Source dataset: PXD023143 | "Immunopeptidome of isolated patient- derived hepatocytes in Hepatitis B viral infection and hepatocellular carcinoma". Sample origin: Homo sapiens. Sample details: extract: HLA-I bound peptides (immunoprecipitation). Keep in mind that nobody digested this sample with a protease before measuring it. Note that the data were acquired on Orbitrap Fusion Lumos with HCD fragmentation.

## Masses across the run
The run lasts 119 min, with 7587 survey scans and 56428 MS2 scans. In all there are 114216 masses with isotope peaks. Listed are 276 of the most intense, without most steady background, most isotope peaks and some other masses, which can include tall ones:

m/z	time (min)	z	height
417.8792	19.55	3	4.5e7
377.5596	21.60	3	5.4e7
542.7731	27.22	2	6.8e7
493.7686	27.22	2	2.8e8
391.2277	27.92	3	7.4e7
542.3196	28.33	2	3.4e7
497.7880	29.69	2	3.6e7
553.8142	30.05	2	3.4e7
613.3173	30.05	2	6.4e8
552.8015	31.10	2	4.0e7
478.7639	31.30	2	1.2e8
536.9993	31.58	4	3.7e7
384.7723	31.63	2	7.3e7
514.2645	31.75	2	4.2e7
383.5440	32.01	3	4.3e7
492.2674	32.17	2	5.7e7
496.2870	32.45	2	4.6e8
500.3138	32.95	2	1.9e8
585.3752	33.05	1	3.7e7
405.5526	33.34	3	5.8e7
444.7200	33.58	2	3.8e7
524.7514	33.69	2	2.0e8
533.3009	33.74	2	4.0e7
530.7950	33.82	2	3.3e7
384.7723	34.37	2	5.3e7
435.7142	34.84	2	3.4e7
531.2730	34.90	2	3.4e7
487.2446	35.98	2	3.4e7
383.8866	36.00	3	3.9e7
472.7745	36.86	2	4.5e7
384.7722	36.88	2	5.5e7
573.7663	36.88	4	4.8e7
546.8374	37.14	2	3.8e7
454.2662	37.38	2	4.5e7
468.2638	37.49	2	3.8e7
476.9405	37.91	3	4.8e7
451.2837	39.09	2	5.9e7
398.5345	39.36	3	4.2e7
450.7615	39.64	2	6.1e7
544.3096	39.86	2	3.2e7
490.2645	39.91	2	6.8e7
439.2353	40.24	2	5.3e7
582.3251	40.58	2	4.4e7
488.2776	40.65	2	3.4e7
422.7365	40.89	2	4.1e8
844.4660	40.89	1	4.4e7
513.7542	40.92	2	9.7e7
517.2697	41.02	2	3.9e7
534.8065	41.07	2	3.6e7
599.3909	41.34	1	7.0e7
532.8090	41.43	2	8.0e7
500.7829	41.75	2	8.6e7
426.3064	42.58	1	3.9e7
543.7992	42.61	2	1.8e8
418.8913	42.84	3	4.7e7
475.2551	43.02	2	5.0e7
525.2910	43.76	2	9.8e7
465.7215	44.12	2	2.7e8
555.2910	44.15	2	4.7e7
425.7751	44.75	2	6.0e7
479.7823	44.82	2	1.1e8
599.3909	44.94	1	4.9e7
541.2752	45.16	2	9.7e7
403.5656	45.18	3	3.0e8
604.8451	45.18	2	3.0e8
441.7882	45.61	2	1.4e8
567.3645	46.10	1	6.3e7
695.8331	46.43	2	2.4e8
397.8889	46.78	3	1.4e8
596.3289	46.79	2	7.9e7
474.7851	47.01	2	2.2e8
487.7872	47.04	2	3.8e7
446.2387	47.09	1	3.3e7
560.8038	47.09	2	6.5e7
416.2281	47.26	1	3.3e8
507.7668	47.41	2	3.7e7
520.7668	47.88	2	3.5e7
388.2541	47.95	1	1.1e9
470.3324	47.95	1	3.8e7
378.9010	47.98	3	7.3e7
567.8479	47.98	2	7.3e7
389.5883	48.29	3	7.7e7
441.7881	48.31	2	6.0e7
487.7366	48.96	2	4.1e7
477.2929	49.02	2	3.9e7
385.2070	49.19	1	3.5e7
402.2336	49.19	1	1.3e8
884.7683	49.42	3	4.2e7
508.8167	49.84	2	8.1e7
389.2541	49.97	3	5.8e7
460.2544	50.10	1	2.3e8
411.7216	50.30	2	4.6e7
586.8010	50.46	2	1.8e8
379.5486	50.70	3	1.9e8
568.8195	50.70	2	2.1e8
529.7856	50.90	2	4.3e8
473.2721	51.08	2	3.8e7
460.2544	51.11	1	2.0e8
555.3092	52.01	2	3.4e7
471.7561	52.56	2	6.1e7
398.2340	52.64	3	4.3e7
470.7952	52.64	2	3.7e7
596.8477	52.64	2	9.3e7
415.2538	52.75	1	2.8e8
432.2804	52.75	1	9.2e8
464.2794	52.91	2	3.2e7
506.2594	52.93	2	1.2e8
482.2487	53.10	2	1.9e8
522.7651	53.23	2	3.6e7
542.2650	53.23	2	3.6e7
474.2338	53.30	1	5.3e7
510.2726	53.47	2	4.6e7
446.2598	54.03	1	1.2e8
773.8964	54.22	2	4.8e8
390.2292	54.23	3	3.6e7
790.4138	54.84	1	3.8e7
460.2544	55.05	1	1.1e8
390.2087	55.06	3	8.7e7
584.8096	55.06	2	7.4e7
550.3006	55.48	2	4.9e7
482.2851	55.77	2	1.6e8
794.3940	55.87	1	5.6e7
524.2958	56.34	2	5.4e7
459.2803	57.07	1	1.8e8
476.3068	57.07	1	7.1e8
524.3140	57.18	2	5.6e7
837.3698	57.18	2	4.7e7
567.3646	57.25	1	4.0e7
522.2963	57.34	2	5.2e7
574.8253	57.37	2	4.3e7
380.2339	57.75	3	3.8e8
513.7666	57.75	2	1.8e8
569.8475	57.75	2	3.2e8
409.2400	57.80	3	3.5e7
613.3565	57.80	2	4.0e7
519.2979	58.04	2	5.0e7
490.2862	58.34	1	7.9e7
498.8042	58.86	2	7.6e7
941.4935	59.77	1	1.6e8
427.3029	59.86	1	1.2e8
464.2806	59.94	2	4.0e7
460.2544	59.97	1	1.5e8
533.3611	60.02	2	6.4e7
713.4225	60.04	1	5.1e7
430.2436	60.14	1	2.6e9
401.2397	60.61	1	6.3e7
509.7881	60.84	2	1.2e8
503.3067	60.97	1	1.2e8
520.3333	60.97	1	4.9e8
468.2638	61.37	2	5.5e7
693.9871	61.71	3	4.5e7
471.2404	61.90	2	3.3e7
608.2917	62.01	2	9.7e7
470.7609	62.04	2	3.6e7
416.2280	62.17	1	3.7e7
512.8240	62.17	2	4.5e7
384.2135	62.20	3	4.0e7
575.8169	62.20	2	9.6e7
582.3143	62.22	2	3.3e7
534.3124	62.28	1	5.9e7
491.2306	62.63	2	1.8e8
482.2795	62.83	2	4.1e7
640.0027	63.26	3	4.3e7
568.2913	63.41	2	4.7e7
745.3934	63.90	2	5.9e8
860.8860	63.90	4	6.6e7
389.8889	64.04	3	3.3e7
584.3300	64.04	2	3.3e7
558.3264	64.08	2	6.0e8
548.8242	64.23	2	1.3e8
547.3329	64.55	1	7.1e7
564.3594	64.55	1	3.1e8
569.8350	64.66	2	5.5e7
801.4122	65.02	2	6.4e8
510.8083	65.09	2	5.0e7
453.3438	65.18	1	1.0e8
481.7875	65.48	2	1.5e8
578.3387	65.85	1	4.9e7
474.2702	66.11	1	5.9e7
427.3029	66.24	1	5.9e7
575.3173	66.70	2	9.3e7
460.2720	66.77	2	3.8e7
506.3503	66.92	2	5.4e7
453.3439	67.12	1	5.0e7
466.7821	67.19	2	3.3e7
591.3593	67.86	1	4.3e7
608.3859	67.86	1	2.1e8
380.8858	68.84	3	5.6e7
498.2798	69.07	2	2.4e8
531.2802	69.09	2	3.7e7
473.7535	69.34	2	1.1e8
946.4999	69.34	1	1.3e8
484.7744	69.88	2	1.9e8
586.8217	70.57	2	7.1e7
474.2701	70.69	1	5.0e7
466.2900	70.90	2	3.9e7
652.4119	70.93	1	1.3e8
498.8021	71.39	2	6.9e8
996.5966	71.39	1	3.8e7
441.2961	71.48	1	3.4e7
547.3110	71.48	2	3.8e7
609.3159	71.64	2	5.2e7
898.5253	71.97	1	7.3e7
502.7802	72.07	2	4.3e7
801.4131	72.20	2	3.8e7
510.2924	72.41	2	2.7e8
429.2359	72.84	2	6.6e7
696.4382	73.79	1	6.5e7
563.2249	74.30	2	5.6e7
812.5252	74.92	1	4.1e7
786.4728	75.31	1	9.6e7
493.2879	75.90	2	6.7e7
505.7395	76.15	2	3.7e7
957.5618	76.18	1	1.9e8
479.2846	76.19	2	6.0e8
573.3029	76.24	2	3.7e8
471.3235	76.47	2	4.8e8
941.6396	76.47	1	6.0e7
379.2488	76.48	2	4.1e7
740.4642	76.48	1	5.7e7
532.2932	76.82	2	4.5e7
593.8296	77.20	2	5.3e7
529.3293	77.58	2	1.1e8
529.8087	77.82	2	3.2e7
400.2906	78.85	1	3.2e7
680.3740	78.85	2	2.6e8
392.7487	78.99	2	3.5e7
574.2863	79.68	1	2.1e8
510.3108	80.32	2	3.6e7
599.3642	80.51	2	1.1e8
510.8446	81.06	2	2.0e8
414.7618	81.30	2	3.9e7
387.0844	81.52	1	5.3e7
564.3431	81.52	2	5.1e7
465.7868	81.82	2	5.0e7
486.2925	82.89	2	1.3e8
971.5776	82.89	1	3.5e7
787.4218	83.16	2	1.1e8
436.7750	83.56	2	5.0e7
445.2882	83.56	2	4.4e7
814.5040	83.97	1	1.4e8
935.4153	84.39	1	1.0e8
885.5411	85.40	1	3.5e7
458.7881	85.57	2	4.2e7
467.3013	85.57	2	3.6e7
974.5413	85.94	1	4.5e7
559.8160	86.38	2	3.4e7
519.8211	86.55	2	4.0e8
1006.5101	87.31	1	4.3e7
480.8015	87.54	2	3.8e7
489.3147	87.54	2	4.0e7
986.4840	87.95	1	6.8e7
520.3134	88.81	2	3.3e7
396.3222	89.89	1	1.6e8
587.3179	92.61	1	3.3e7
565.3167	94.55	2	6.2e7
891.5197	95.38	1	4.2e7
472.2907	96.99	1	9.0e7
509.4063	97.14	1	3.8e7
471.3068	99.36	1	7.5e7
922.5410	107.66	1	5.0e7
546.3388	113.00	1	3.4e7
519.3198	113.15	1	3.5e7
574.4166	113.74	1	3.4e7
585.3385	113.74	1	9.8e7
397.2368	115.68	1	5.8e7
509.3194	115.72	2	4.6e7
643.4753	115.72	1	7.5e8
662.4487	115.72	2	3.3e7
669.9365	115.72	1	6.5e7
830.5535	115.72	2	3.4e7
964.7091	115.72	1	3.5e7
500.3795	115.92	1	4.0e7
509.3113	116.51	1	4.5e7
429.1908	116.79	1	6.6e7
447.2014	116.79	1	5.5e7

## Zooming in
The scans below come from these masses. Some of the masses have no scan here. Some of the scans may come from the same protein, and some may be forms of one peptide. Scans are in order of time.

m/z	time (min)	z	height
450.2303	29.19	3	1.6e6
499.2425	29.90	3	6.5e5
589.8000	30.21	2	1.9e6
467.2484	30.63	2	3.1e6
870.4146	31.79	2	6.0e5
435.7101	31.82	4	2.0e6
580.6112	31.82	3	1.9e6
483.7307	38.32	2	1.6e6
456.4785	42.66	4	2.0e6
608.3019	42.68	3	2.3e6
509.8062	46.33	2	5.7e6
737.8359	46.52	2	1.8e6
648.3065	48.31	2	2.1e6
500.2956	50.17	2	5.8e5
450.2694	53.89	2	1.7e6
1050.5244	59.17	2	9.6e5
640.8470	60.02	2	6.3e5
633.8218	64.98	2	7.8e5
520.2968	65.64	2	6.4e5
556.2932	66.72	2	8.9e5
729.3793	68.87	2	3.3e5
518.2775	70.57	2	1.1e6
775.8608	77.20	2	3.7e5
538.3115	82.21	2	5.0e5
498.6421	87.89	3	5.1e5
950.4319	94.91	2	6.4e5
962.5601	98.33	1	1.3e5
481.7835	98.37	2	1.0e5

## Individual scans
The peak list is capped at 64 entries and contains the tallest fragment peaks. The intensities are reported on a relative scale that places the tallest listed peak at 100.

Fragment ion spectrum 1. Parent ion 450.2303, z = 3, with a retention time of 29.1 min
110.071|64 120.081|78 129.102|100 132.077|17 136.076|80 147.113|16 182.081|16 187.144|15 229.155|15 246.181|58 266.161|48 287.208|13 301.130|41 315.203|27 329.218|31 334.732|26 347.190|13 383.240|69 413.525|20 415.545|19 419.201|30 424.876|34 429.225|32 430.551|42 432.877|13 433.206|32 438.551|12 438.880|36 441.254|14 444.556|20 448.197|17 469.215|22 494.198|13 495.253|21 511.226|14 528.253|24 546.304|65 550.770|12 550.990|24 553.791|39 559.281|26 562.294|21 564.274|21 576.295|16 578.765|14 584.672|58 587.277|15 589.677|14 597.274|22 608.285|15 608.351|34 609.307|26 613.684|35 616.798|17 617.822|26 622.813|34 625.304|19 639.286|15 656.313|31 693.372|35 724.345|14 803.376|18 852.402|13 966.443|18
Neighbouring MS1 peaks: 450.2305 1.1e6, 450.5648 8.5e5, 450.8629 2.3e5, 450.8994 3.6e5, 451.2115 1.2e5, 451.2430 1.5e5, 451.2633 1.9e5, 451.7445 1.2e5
Marked peaks: y2+ +KV = 246.181, y3+ +H = 383.240, y4+ +Y = 546.304, y5+ +F = 693.372, y5++ = 347.190, y8++ +REQ = 553.791, y9++ +Q = 617.822, b4+ = 528.253, b5+ +Q = 656.313, b6+ +F = 803.376, b7+ +Y = 966.443, y2-NH3+ = 229.155, y9-NH3++ = 609.307, b4-NH3+ = 511.226, b5-NH3+ = 639.286, p-NH3+++ = 444.556, int. YHK = 429.225, int. FYH = 448.197, int. FYHK = 576.295, H immonium = 110.071, F immonium = 120.081, Y immonium = 136.076
Hits:
1) NQREQFYHKV (prob. 0.99)

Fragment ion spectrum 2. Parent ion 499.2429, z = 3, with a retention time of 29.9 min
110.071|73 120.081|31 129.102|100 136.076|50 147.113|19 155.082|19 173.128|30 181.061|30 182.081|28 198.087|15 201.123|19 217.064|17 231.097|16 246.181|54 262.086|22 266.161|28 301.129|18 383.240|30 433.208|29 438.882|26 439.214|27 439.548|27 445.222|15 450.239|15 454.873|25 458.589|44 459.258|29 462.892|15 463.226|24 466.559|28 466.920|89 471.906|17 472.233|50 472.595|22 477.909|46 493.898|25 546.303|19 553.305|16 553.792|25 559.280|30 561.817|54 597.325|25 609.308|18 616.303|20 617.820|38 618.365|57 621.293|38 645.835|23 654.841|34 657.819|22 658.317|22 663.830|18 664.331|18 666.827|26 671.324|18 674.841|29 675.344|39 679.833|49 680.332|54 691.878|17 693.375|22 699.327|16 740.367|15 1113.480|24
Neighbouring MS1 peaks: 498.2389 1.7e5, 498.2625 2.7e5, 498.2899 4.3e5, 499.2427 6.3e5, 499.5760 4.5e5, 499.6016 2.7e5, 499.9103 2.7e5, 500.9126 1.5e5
Relative to scan 1, this peptide measures about 147.04 Da heavier. Recurring here: scan 1's y2+, y3+, y4+, y5+, y8++ and y9++. Shifted by that mass: scan 1's b7+ to 1113.480 (b8+ here).
Marked peaks: y2+ +KV = 246.181, y3+ +H = 383.240, y4+ +Y = 546.303, y5+ +F = 693.375, y8++ +REQ = 553.792, y9++ +Q = 617.820, y10++ +N = 674.841, b2+ +M[Oxidation]N = 262.086, b8+ = 1113.480, y9-NH3++ = 609.308, b2-CH4SO+ = 198.087, p-CH4SO+++ = 477.909, H immonium = 110.071, F immonium = 120.081, Y immonium = 136.076, y10++ M+1 = 675.344
Hits:
1) M[Oxidation]NQREQFYHKV (prob. 0.99)

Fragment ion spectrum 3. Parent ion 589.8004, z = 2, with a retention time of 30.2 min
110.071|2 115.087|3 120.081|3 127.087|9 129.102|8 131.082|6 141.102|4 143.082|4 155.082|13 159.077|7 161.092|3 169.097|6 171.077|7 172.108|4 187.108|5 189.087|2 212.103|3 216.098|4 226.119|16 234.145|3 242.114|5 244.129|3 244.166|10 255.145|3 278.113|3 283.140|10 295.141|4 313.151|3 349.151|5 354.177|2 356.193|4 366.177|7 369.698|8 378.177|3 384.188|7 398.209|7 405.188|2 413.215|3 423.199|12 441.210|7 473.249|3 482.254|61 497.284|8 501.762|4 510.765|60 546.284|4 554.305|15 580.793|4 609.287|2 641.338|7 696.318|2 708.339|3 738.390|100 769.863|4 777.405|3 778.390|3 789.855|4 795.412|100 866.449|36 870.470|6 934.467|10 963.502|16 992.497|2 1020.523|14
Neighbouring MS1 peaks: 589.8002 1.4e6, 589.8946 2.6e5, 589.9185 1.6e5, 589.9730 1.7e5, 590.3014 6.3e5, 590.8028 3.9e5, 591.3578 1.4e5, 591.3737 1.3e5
Marked peaks: y7+ = 641.338, y8+ +P = 738.390, y8++ = 369.698, y9+ +G = 795.412, y9++ = 398.209, y10+ +A = 866.449, y11+ +P = 963.502, y11++ = 482.254, y12+ +G = 1020.523, y12++ = 510.765, b2+ +AS = 159.077, b3+ +G = 216.098, b4+ +P = 313.151, b5+ +A = 384.188, b6+ +G = 441.210, b11++ = 473.249, b12++ +G = 501.762, y9-H2O+ = 777.405, y9-NH3+ = 778.390, b4-H2O+ = 295.141, b5-H2O+ = 366.177, b6-H2O+ = 423.199, a2+ = 131.082, a5+ = 356.193, a6+ = 413.215, p-H2O++ = 580.793, int. GP-CO = 127.087, int. PA-CO = 141.102, int. GP = 155.082, int. PA = 169.097, int. GPA = 226.119, int. SGP = 242.114, int. GPAG = 283.140
Hits:
1) ASGPAGPRGPPGSA (prob. 0.95)

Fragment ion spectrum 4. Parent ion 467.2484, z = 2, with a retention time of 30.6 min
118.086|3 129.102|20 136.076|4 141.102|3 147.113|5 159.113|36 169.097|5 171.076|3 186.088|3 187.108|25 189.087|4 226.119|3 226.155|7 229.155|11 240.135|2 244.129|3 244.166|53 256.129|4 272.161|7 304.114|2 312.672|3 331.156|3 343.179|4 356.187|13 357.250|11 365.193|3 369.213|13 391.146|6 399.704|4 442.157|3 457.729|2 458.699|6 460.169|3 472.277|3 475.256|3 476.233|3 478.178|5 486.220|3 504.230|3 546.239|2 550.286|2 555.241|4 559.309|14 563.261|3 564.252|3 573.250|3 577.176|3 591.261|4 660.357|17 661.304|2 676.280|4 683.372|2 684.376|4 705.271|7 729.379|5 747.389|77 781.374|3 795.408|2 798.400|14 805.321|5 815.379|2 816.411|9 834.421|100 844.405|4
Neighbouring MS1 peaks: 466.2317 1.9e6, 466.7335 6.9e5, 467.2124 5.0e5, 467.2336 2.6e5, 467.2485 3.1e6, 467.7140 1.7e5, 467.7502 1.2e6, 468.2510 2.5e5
Marked peaks: y1+ +K = 147.113, y2+ +P = 244.166, y3+ +L = 357.250, y4+ +D = 472.277, y5+ +S = 559.309, y6+ +T = 660.357, y7+ +S = 747.389, y8+ +S = 834.421, b2+ +VS = 187.108, y1-H2O+ = 129.102, y2-H2O+ = 226.155, y7-H2O+ = 729.379, y7-H2O++ = 365.193, y8-H2O+ = 816.411, b2-H2O+ = 169.097, b3-H2O+ = 256.129, a2+ = 159.113, int. ST-H2O = 171.076, int. ST = 189.087, int. TSD = 304.114, int. STSD = 391.146
Hits:
1) VSSTSDLPK (prob. 0.99)

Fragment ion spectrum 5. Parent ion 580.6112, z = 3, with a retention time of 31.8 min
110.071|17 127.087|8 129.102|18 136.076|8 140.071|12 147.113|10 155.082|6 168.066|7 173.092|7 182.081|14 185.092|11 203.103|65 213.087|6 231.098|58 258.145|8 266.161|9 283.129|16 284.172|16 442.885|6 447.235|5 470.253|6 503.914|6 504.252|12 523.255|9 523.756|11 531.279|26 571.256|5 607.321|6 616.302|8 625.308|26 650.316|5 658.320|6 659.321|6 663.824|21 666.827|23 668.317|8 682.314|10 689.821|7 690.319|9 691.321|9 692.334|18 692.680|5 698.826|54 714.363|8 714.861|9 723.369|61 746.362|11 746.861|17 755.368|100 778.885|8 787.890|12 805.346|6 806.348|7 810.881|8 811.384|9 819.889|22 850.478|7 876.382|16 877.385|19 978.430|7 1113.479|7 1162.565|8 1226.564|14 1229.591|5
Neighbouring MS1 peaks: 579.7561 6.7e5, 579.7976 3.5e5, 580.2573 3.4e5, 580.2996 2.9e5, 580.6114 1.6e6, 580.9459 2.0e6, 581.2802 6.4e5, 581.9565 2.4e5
Marked peaks: y1+ +K = 147.113, y2+ +H = 284.172, y3+ +Y = 447.235, y7++ = 504.252, y9++ +NQ = 625.308, y10++ +M[Oxidation] = 698.826, y11++ +I = 755.368, y11+++ = 503.914, y12++ +E = 819.889, b2+ +TE = 231.098, y1-H2O+ = 129.102, y2-H2O+ = 266.161, y9-H2O++ = 616.302, y10-CH4SO++ = 666.827, y10-H2O++ = 689.821, y10-NH3++ = 690.319, y11-CH4SO++ = 723.369, y11-H2O++ = 746.362, y11-NH3++ = 746.861, y12-CH4SO++ = 787.890, y12-H2O++ = 810.881, y12-NH3++ = 811.384, b2-H2O+ = 213.087, b10-CH4SO+ = 1229.591, a2+ = 203.103, H immonium = 110.071, Y immonium = 136.076
Hits:
1) TEIM[Oxidation]NQREQFYHK (prob. 0.99)

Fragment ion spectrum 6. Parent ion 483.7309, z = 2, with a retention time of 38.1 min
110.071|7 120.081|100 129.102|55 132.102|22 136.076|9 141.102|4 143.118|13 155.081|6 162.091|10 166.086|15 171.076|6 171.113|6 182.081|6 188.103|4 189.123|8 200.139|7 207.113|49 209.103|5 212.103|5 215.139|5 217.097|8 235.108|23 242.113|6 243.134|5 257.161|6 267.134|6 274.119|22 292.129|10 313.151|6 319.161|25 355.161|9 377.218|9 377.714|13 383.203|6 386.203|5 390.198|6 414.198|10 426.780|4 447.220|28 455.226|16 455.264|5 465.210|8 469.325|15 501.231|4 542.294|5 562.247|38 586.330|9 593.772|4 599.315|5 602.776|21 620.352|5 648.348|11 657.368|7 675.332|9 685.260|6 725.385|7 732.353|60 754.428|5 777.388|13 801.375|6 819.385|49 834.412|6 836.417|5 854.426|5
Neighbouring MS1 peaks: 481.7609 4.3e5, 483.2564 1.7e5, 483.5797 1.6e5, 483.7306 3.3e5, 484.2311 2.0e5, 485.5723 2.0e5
Marked peaks: y3+ +KGD = 319.161, y4+ +A = 390.198, y5+ +G = 447.220, y6+ +D = 562.247, y7+ +L = 675.332, y8+ +G = 732.353, y9+ +S = 819.385, b2+ +FS = 235.108, b3+ +G = 292.129, y9-H2O+ = 801.375, b2-H2O+ = 217.097, b3-H2O+ = 274.119, a2+ = 207.113, int. GL-CO = 143.118, int. GL = 171.113, int. AK = 200.139, int. GAK = 257.161, F immonium = 120.081
Hits:
1) FSGLDGAKGD (prob. 0.99)

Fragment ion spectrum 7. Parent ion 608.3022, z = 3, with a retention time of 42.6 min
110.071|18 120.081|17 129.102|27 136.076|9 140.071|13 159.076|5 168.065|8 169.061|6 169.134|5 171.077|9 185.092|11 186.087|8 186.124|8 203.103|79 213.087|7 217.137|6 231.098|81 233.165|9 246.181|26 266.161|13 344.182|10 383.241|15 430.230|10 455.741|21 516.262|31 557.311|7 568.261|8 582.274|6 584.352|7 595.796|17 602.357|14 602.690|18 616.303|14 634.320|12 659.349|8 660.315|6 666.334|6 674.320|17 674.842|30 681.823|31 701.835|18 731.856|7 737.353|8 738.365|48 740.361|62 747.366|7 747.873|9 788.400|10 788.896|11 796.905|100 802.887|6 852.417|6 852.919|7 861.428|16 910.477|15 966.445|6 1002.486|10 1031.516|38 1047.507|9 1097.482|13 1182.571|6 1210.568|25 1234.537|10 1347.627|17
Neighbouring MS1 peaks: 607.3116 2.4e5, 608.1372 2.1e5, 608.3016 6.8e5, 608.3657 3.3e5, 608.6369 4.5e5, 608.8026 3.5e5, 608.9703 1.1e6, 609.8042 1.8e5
Relative to scan 5, the neutral mass is about 83.07 Da heavier. Recurring here: that scan's b2+. Shifted by that mass, divided by the ion's charge: scan 5's y10++ to 740.361 (y11++ here), y11++ to 796.905 (y12++ here), y12++ to 861.428 (y13++ here).
Marked peaks: y2+ +KV = 246.181, y3+ +H = 383.241, y10++ = 674.842, y11++ +M = 740.361, y12++ +I = 796.905, y13++ +E = 861.428, b2+ +TE = 231.098, b3+ +I = 344.182, y10-NH3++ = 666.334, y11-NH3++ = 731.856, y13-H2O++ = 852.417, y13-NH3++ = 852.919, b2-H2O+ = 213.087, a2+ = 203.103, int. HK = 266.161, H immonium = 110.071, F immonium = 120.081, Y immonium = 136.076
Hits:
1) TEIMNQREQFYHKV (prob. 0.99)

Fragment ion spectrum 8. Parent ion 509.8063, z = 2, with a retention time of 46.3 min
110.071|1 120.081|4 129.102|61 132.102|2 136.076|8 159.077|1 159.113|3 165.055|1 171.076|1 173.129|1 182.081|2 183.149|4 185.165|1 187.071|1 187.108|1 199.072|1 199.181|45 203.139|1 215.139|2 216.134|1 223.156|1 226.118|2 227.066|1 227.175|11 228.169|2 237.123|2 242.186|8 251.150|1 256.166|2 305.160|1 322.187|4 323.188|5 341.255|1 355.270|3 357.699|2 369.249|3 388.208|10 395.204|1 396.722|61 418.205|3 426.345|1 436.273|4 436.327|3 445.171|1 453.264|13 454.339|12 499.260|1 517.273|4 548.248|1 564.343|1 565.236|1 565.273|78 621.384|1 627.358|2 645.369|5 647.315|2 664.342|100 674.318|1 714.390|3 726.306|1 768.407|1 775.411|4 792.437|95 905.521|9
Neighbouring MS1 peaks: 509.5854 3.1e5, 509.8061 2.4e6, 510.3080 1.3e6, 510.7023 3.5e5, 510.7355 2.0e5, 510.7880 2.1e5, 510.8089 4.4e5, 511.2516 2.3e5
Marked peaks: y2+ +RF = 322.187, y5+ +GGE = 565.273, y6+ +V = 664.342, y7+ +K = 792.437, y7++ = 396.722, y8+ +I = 905.521, y8++ = 453.264, b2+ +II = 227.175, b3+ +K = 355.270, b4+ +V = 454.339, y2-NH3+ = 305.160, y5-NH3+ = 548.248, y6-NH3+ = 647.315, y7-NH3+ = 775.411, y7-NH3++ = 388.208, b4-H2O+ = 436.327, a2+ = 199.181, a4+ = 426.345, int. GE-CO = 159.077, int. GE = 187.071, int. KV = 228.169, int. IK = 242.186, int. IKV = 341.255, F immonium = 120.081
Hits:
1) IIKVGGERF (prob. 0.99)

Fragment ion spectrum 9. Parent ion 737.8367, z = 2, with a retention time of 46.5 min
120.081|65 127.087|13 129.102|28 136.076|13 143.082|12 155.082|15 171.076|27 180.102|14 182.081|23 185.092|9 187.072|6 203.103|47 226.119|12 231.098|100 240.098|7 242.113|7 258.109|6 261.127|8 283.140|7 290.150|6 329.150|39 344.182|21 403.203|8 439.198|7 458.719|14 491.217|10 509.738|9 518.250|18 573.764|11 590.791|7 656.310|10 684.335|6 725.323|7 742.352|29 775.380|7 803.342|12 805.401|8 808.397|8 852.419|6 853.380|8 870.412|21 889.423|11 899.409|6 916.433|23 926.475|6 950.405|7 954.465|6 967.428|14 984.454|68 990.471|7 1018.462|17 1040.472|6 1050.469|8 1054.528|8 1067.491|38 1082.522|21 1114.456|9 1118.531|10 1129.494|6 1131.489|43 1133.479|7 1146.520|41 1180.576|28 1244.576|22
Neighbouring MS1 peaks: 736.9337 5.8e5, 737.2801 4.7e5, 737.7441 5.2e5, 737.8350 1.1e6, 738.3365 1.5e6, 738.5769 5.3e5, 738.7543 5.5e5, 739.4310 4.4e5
Marked peaks: y1+ +Y = 182.081, y2+ +F = 329.150, y5+ +REQ = 742.352, y6+ +Q = 870.412, y7+ +N = 984.454, y8+ +M[Oxidation] = 1131.489, y9+ +I = 1244.576, b2+ +TE = 231.098, b3+ +I = 344.182, b4+ +M[Oxidation] = 491.217, b7+ +NQR = 889.423, b8+ +E = 1018.462, b8++ = 509.738, b9+ +Q = 1146.520, b9++ = 573.764, y3-H2O+ = 439.198, y5-NH3+ = 725.323, y6-NH3+ = 853.380, y7-NH3+ = 967.428, y8-CH4SO+ = 1067.491, y8-NH3+ = 1114.456, y9-CH4SO+ = 1180.576, b8-CH4SO+ = 954.465, b9-CH4SO+ = 1082.522, b9-NH3+ = 1129.494, a2+ = 203.103, a8+ = 990.471, a9+ = 1118.531, int. EQ-H2O = 240.098, int. EQ = 258.109, int. IM[Oxidation] = 261.127, F immonium = 120.081, Y immonium = 136.076
Hits:
1) TEIM[Oxidation]NQREQFY (prob. 0.99)

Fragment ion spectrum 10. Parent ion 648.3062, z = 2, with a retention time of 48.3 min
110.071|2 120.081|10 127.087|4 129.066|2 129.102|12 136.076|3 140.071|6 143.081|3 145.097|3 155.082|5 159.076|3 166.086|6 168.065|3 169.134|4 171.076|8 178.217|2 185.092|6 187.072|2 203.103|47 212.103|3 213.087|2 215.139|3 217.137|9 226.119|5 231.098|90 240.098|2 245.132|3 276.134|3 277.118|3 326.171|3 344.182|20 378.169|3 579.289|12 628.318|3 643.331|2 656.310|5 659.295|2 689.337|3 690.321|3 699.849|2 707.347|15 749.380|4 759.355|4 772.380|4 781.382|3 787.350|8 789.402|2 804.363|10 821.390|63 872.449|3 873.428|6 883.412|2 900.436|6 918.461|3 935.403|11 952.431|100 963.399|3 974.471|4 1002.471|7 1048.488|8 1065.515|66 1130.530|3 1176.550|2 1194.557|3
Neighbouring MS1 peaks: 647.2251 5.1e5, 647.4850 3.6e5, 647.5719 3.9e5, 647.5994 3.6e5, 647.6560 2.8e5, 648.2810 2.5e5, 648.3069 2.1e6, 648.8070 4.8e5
Compared with scan 9, the neutral mass is about 179.06 Da lighter. The peaks in common include that scan's b2+ and b3+. Moved by the same mass: scan 9's y8+ to 952.431 (y7+ here), y9+ to 1065.515 (y8+ here).
Marked peaks: y1+ +F = 166.086, y4+ +REQ = 579.289, y5+ +Q = 707.347, y6+ +N = 821.390, y7+ +M = 952.431, y8+ +I = 1065.515, y9+ +E = 1194.557, b2+ +TE = 231.098, b3+ +I = 344.182, b7+ = 873.428, b8+ +E = 1002.471, b9+ +Q = 1130.530, y2-H2O+ = 276.134, y2-NH3+ = 277.118, y5-H2O+ = 689.337, y5-NH3+ = 690.321, y6-NH3+ = 804.363, y7-NH3+ = 935.403, y8-NH3+ = 1048.488, y9-H2O+ = 1176.550, b2-H2O+ = 213.087, b3-H2O+ = 326.171, a2+ = 203.103, a8+ = 974.471, int. IM-CO = 217.137, int. IM = 245.132, F immonium = 120.081
Hits:
1) TEIMNQREQF (prob. 0.99)

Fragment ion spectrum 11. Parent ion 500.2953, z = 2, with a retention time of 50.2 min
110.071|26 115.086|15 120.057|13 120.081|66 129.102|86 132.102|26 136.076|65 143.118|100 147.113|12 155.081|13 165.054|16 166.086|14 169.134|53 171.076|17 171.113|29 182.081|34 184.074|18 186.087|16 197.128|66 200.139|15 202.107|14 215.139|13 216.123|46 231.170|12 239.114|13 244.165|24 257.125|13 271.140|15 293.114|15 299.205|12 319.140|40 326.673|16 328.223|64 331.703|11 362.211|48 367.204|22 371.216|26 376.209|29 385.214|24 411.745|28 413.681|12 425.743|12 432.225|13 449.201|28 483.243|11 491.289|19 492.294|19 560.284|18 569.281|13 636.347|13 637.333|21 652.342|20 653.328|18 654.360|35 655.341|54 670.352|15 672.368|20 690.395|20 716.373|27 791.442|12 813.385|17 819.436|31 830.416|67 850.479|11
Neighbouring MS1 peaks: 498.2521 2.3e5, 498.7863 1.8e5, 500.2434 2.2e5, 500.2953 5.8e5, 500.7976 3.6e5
Marked peaks: y1+ +L = 132.102, y2+ +V = 231.170, y3+ +P = 328.223, b2+ +QQ = 257.125, b6+ = 672.368, b2-H2O+ = 239.114, b6-H2O+ = 654.360, b6-NH3+ = 655.341, b7-H2O++ = 376.209, b8-H2O+ = 850.479, b8-H2O++ = 425.743, p-H2O++ = 491.289
Hits:
1) QQKTSVPVL (prob. 0.99)

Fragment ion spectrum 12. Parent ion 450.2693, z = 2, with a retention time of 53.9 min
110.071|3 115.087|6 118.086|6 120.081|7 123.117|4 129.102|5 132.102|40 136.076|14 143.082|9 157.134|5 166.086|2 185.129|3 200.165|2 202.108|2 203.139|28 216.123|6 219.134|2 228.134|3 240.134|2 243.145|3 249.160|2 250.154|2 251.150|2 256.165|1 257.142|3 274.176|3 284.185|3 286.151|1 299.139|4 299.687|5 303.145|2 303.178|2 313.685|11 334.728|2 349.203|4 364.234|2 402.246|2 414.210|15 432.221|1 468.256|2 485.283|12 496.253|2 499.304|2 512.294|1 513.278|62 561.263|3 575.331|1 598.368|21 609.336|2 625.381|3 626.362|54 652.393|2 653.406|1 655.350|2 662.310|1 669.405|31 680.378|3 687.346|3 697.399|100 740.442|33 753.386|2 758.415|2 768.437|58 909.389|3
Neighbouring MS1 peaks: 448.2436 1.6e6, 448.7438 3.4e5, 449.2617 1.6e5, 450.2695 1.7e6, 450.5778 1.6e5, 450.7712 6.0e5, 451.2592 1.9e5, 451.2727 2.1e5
Marked peaks: y1+ +L = 132.102, y2+ +A = 203.139, y3+ +A = 274.176, b2+ +RE = 286.151, b3+ +Q = 414.210, b4+ +V = 513.278, b4++ = 257.142, b5+ +I = 626.362, b5++ = 313.685, b6+ +A = 697.399, b6++ = 349.203, b7+ +A = 768.437, y2-H2O+ = 185.129, y3-H2O+ = 256.165, b4-NH3+ = 496.253, b5-NH3+ = 609.336, b6-NH3+ = 680.378, a4+ = 485.283, a5+ = 598.368, a6+ = 669.405, a7+ = 740.442, int. AA-CO = 115.087, int. AA = 143.082, int. QV = 228.134
Hits:
1) REQVIAAL (prob. 0.95)

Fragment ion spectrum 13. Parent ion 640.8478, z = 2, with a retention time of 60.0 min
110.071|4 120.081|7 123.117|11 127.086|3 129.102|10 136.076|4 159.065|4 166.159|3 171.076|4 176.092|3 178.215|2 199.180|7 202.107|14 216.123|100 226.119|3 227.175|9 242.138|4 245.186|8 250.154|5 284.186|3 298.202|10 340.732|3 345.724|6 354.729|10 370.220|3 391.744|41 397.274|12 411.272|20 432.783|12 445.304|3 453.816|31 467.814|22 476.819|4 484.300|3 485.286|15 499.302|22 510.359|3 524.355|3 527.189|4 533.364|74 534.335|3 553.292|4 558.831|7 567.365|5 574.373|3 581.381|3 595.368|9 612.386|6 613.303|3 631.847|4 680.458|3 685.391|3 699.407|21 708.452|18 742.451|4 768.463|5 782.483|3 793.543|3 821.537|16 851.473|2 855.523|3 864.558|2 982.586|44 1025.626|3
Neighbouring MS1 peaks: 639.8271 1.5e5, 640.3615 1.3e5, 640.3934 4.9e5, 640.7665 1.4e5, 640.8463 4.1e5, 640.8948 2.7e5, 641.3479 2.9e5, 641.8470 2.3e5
Marked peaks: no assignments
Hits: unidentified

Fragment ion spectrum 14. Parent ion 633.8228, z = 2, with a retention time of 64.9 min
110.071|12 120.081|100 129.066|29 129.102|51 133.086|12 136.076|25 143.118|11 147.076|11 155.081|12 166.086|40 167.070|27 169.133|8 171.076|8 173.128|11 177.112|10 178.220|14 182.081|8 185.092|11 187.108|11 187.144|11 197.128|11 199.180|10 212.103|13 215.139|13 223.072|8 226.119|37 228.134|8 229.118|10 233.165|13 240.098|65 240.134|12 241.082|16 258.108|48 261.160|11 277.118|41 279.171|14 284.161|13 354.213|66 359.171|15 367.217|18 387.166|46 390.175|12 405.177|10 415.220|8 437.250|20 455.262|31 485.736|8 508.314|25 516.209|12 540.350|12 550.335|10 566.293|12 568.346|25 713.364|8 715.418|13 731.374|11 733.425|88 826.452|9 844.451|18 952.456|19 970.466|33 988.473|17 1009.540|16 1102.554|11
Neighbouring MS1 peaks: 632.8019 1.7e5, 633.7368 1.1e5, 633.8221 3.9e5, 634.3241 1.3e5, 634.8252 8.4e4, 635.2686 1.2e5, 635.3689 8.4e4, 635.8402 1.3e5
Marked peaks: y1+ +F = 166.086, y2+ +L = 279.171, y4+ +KT = 508.314, y6+ +PQ = 733.425, y6++ = 367.217, y8+ +FE = 1009.540, b2+ +EQ = 258.108, b3+ +F = 405.177, b8+ = 988.473, y2-H2O+ = 261.160, y6-H2O+ = 715.418, y7-H2O+ = 844.451, b2-H2O+ = 240.098, b2-NH3+ = 241.082, b3-H2O+ = 387.166, b4-H2O+ = 516.209, b8-H2O+ = 970.466, b8-H2O++ = 485.736, int. TL-CO = 187.144, int. TL-H2O = 197.128, int. TL = 215.139, int. PQ = 226.119, int. FE = 277.118, int. PQK = 354.213, int. PQKT = 455.262, int. PQKTL = 568.346, F immonium = 120.081
Hits:
1) EQFEPQKTLF (prob. 0.99)

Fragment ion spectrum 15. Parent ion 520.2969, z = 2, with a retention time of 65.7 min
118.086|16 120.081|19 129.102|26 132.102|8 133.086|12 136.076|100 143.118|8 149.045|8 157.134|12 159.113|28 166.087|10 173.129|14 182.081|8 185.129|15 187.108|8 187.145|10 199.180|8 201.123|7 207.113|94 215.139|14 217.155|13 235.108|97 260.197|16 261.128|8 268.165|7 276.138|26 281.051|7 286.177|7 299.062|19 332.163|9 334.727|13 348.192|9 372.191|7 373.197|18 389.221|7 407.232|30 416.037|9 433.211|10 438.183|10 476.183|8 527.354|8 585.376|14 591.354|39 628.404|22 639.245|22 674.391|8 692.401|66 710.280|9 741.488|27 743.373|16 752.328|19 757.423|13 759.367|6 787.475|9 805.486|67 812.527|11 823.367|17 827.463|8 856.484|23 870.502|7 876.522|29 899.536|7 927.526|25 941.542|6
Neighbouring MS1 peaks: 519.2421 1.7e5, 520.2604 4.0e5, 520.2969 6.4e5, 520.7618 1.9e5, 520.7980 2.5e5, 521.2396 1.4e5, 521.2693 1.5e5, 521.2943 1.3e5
Marked peaks: y1+ +L = 132.102, y2+ +K = 260.197, y3+ +M[Oxidation] = 407.232, y5+ +AI = 591.354, y6+ +T = 692.401, y7+ +L = 805.486, y8+ +A = 876.522, b2+ +YA = 235.108, b3+ +L = 348.192, y3-H2O+ = 389.221, y5-CH4SO+ = 527.354, y6-CH4SO+ = 628.404, y6-H2O+ = 674.391, y7-CH4SO+ = 741.488, y7-H2O+ = 787.475, y8-CH4SO+ = 812.527, a2+ = 207.113, int. AL-CO = 157.134, int. AL = 185.129, int. LT-CO = 187.145, int. LT = 215.139, int. IM[Oxidation] = 261.128, int. ALT-H2O = 268.165, int. M[Oxidation]K = 276.138, int. ALT = 286.177, int. AIM[Oxidation] = 332.163, int. TAIM[Oxidation] = 433.211, Y immonium = 136.076
Hits:
1) YALTAIM[Oxidation]KL (prob. 0.50)
2) YALTALM[Oxidation]KL (prob. 0.50)
Leucine and isoleucine cannot be told apart here.

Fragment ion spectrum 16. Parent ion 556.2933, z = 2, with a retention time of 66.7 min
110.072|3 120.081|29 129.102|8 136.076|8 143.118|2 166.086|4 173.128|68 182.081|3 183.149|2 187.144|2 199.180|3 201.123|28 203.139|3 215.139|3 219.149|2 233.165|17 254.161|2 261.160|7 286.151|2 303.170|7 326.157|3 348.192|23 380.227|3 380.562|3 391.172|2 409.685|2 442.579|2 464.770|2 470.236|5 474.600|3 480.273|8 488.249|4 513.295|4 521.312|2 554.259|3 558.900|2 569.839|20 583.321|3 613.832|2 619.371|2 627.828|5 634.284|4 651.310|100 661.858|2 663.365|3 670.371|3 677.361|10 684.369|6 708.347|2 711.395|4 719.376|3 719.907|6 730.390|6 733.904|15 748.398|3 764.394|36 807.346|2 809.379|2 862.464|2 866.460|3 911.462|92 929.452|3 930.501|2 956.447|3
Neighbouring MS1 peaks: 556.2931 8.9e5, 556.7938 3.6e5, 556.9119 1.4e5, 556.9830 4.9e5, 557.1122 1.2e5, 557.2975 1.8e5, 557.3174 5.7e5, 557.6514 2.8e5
Marked peaks: y1+ +Y = 182.081, y4+ +RTD = 554.259, y5+ +P = 651.310, y5++ = 326.157, y6+ +L = 764.394, y7+ +F = 911.462, b2+ +SL = 201.123, b3+ +F = 348.192, b8+ = 930.501, y5-NH3+ = 634.284, a2+ = 173.128, int. LF-CO = 233.165, int. PR = 254.161, int. LF = 261.160, int. PRTD = 470.236, F immonium = 120.081, Y immonium = 136.076
Hits:
1) SLFLPRTDY (prob. 0.99)

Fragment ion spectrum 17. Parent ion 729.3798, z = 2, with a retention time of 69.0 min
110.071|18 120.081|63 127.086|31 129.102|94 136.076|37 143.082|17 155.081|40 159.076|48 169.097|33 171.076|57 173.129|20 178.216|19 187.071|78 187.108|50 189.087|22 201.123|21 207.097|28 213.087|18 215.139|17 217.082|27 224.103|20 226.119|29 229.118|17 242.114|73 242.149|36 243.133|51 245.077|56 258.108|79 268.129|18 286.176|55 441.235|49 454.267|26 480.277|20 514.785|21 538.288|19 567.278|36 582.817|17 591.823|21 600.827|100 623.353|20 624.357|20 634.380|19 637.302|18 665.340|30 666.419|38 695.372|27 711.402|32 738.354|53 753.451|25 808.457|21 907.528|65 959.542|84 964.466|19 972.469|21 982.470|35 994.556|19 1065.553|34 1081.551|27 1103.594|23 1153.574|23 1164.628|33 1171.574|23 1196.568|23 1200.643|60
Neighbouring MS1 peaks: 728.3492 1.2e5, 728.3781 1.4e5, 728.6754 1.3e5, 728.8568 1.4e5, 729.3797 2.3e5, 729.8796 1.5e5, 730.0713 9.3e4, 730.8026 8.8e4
Marked peaks: y2+ +ST = 207.097, y6+ = 634.380, y9+ +PLD = 959.542, y9++ = 480.277, y11+ +GS = 1103.594, y12+ +P = 1200.643, y12++ = 600.827, b2+ +DA = 187.071, b3+ +A = 258.108, b11+ = 1065.553, b12+ +V = 1164.628, b12++ = 582.817, y2-H2O+ = 189.087, y10-H2O++ = 514.785, y12-H2O++ = 591.823, a2+ = 159.076, int. PGS-H2O = 224.103, int. APG = 226.119, int. PGS = 242.114, int. PLDK = 454.267, int. PGSPLD = 567.278, int. PLDKLV = 666.419
Hits:
1) DAAPGSPLDKLVSST (prob. 0.99)

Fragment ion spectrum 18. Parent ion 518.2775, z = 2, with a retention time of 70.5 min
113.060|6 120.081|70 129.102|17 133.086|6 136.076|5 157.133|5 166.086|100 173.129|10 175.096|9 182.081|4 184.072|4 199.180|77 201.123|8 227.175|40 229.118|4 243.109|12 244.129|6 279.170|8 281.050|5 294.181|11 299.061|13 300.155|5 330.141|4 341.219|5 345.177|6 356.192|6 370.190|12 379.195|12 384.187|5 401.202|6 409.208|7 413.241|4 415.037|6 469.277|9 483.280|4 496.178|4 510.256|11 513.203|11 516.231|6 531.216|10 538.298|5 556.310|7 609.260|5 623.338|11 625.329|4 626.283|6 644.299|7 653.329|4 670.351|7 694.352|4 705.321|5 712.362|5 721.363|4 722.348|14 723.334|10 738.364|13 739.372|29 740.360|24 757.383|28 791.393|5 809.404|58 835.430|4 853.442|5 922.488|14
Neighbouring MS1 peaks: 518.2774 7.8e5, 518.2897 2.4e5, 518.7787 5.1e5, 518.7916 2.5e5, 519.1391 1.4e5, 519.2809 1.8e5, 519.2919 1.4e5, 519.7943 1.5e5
Marked peaks: y1+ +F = 166.086, y2+ +I = 279.170, b2+ +IL = 227.175, b3+ +N = 341.219, b4+ +Q = 469.277, b5+ +S = 556.310, b6+ +N = 670.351, b7+ +S = 757.383, b5-H2O+ = 538.298, b6-NH3+ = 653.329, b7-H2O+ = 739.372, b7-NH3+ = 740.360, b8-NH3+ = 853.442, a2+ = 199.180, int. SI-CO = 173.129, int. SI = 201.123, int. NQ = 243.109, int. NQS = 330.141, int. LNQ = 356.192, F immonium = 120.081
Hits:
1) ILNQSNSIF (prob. 0.99)
Probable second peptide in the scan: LLADITDKF (2+, m/z 518.29): y2+ = 294.181, y3+ = 409.208, b4+ = 413.241, y4+ = 510.256, y5+ = 623.338, y6+ = 738.364, y7+ = 809.404, y8+ = 922.488

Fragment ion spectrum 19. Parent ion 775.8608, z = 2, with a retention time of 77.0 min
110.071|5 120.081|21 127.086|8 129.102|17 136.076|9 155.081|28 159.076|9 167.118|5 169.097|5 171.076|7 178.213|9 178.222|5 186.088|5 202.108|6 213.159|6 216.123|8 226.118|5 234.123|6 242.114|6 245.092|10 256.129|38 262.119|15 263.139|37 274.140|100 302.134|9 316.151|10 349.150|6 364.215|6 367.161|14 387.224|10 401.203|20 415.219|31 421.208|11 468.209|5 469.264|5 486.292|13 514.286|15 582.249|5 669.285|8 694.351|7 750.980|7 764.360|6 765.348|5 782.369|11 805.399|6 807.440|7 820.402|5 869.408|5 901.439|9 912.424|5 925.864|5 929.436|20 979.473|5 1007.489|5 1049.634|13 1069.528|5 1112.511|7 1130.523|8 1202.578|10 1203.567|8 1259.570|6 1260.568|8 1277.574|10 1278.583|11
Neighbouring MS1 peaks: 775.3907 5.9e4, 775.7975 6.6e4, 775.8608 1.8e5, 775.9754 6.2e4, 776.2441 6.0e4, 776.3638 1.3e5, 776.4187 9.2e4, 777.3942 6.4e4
Marked peaks: y3+ +PGT = 274.140, y4+ +F = 421.208, y12+ = 1202.578, b2+ +NF = 262.119, b3+ +S = 349.150, b11+ = 1130.523, b12+ +F = 1277.574, y2-H2O+ = 159.076, y3-H2O+ = 256.129, b2-NH3+ = 245.092, b11-H2O+ = 1112.511, b12-H2O+ = 1259.570, a2+ = 234.123, int. PPGD = 367.161, int. PPGDT = 468.209, int. PPGDTN = 582.249, F immonium = 120.081, b12-H2O+ M+1 = 1260.568, b12+ M+1 = 1278.583
Hits:
1) NFSPPGDTNSLFPGT (prob. 0.90)

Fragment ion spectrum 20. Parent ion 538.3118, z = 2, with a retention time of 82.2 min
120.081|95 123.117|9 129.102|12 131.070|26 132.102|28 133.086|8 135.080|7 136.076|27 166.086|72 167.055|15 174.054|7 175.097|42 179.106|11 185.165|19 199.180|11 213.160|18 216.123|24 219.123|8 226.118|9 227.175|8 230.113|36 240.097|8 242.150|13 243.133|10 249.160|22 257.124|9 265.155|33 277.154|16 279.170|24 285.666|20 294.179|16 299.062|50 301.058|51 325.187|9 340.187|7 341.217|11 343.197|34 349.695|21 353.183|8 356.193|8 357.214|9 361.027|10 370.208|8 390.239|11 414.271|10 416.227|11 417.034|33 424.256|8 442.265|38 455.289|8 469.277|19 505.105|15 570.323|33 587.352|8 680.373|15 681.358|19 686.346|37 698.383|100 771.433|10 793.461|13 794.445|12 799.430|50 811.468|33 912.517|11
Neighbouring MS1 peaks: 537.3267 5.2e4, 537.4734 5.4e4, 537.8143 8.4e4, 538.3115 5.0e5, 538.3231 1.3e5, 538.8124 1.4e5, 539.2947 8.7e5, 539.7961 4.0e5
Marked peaks: y1+ +F = 166.086, y2+ +V = 265.155, b2+ +TQ = 230.113, b3+ +L = 343.197, b4+ +V = 442.265, b5+ +Q = 570.323, b6+ +Q = 698.383, b7+ +I = 811.468, b3-H2O+ = 325.187, b4-H2O+ = 424.256, b6-H2O+ = 680.373, b6-NH3+ = 681.358, b7-H2O+ = 793.461, b7-NH3+ = 794.445, a4+ = 414.271, int. QLV = 341.217, int. VQQ = 356.193, int. QQI = 370.208, int. QLVQ = 469.277, F immonium = 120.081
Hits:
1) TQLVQQIVF (prob. 0.99)

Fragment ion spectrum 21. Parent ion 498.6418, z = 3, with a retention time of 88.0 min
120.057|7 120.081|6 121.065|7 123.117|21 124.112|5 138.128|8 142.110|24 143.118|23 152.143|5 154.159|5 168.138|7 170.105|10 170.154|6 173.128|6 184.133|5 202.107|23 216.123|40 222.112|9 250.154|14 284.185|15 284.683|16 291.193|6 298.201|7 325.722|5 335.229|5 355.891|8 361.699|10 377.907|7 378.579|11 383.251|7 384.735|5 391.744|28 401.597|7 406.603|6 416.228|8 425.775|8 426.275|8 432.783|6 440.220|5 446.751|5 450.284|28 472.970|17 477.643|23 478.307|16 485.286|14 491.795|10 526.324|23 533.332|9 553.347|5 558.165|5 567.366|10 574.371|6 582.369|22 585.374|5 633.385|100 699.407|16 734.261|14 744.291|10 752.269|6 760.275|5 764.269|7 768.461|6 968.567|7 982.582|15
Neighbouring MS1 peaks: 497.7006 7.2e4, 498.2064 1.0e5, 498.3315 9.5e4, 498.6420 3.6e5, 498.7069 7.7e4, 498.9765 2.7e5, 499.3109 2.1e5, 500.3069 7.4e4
Marked peaks: no assignments
Hits: no peptide assigned

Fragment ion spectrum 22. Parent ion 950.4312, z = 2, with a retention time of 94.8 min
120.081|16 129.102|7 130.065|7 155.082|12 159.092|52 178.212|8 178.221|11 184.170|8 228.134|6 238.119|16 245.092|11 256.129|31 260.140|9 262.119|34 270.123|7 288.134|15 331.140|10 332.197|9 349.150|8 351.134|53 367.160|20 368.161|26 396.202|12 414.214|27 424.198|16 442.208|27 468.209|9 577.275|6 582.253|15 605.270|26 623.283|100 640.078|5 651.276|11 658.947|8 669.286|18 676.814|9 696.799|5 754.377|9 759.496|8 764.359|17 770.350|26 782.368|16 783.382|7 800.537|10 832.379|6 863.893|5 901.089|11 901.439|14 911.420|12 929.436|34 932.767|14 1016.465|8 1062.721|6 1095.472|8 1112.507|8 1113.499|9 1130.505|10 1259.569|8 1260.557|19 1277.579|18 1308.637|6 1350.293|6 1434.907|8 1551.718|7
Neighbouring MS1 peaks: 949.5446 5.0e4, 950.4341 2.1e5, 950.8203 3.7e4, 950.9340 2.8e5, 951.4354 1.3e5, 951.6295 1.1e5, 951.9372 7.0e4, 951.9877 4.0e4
Compared with scan 19, the neutral mass is about 349.14 Da heavier. The peaks in common include scan 19's b2+, b3+, b11+ and b12+. Moved by the same mass: scan 19's y3+ to 623.283 (y5+ here), y4+ to 770.350 (y6+ here), y12+ to 1551.718 (y14+ here).
Marked peaks: y2+ +WY = 368.161, y5+ +PGT = 623.283, y6+ +F = 770.350, y14+ = 1551.718, b2+ +NF = 262.119, b3+ +S = 349.150, b11+ = 1130.505, b12+ +F = 1277.579, y5-H2O+ = 605.270, b2-NH3+ = 245.092, b3-H2O+ = 331.140, b11-H2O+ = 1112.507, b12-H2O+ = 1259.569, b12-NH3+ = 1260.557, int. PGT-H2O = 238.119, int. PGT = 256.129, int. PPGD = 367.160, int. PGTW = 442.208, int. PPGDT = 468.209, int. PPGDTN = 582.253, F immonium = 120.081, W immonium = 159.092
Hits:
1) NFSPPGDTNSLFPGTWY (prob. 0.90)

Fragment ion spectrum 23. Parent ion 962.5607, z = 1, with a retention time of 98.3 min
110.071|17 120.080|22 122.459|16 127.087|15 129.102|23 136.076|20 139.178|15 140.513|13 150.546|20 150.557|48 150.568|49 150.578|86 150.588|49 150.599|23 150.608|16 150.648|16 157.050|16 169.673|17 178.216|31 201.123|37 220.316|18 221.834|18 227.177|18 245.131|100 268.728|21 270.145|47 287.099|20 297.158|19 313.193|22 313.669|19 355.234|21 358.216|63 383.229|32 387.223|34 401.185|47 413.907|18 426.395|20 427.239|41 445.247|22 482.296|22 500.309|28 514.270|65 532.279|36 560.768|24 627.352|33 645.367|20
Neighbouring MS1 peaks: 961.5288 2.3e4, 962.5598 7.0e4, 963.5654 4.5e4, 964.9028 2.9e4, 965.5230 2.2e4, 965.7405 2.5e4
Marked peaks: b2+ +ML = 245.131, b3+ +L = 358.216, b4+ +S = 445.247, b5+ +S = 532.279, b6+ +L = 645.367, y2-H2O+ = 201.123, y5-H2O+ = 500.309, b4-H2O+ = 427.239, b5-H2O+ = 514.270, b6-H2O+ = 627.352, int. SSLV = 387.223
Hits:
1) MLLSSLVSL (prob. 0.98)

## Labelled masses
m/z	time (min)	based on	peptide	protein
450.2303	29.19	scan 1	NQREQFYHKV	HMGCS2
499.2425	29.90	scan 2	M[Oxidation]NQREQFYHKV	HMGCS2
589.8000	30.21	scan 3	ASGPAGPRGPPGSA	COL1A1
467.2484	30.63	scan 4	VSSTSDLPK	HMGCS2
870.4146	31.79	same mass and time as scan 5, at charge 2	TEIM[Oxidation]NQREQFYHK	HMGCS2
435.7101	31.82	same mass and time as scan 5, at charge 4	TEIM[Oxidation]NQREQFYHK	HMGCS2
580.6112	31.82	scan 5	TEIM[Oxidation]NQREQFYHK	HMGCS2
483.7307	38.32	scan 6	FSGLDGAKGD	COL1A1
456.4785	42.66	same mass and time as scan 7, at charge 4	TEIMNQREQFYHKV	HMGCS2
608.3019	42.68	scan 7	TEIMNQREQFYHKV	HMGCS2
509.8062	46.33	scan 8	IIKVGGERF	ACTR2
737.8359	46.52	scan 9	TEIM[Oxidation]NQREQFY	HMGCS2
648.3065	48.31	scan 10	TEIMNQREQF	HMGCS2
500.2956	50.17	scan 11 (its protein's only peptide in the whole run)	QQKTSVPVL	ELP1 (rests on one peptide)
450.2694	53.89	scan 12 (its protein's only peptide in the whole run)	REQVIAAL	RAD23B (rests on one peptide)
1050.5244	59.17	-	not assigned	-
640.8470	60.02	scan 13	not assigned	-
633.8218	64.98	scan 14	EQFEPQKTLF	HPGD
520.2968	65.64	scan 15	YALTAIM[Oxidation]KL (I or L uncertain)	AP1G1 (or a close relative)
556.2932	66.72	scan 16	SLFLPRTDY	HLA-DPA1
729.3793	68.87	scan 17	DAAPGSPLDKLVSST	HMGCS2
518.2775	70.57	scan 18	ILNQSNSIF	VKORC1
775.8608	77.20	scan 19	NFSPPGDTNSLFPGT	HMGCS2
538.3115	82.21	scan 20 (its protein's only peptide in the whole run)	TQLVQQIVF	RIPOR2 (rests on one peptide)
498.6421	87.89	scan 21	not assigned	-
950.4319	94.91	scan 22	NFSPPGDTNSLFPGTWY	HMGCS2
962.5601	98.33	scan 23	MLLSSLVSL	VKORC1
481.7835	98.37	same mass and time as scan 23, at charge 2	MLLSSLVSL	VKORC1

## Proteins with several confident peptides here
- Scans 1, 2, 4, 5, 7, 9, 10, 17, 19 and 22: 10 peptides of Hydroxymethylglutaryl-CoA synthase, mitochondrial (HMGCS2, P54868). These scans cover residues 428-447 and 461-491 of its 508 residues.
- Scans 3 and 6: 2 peptides of Collagen alpha-1(I) chain (COL1A1, P02452). These scans cover residues 270-279 and 1134-1147 of its 1464 residues.
- Scans 18 and 23: 2 peptides of Vitamin K epoxide reductase complex subunit 1 (VKORC1, Q9BQB6). These scans cover residues 75-83 and 106-114 of its 163 residues.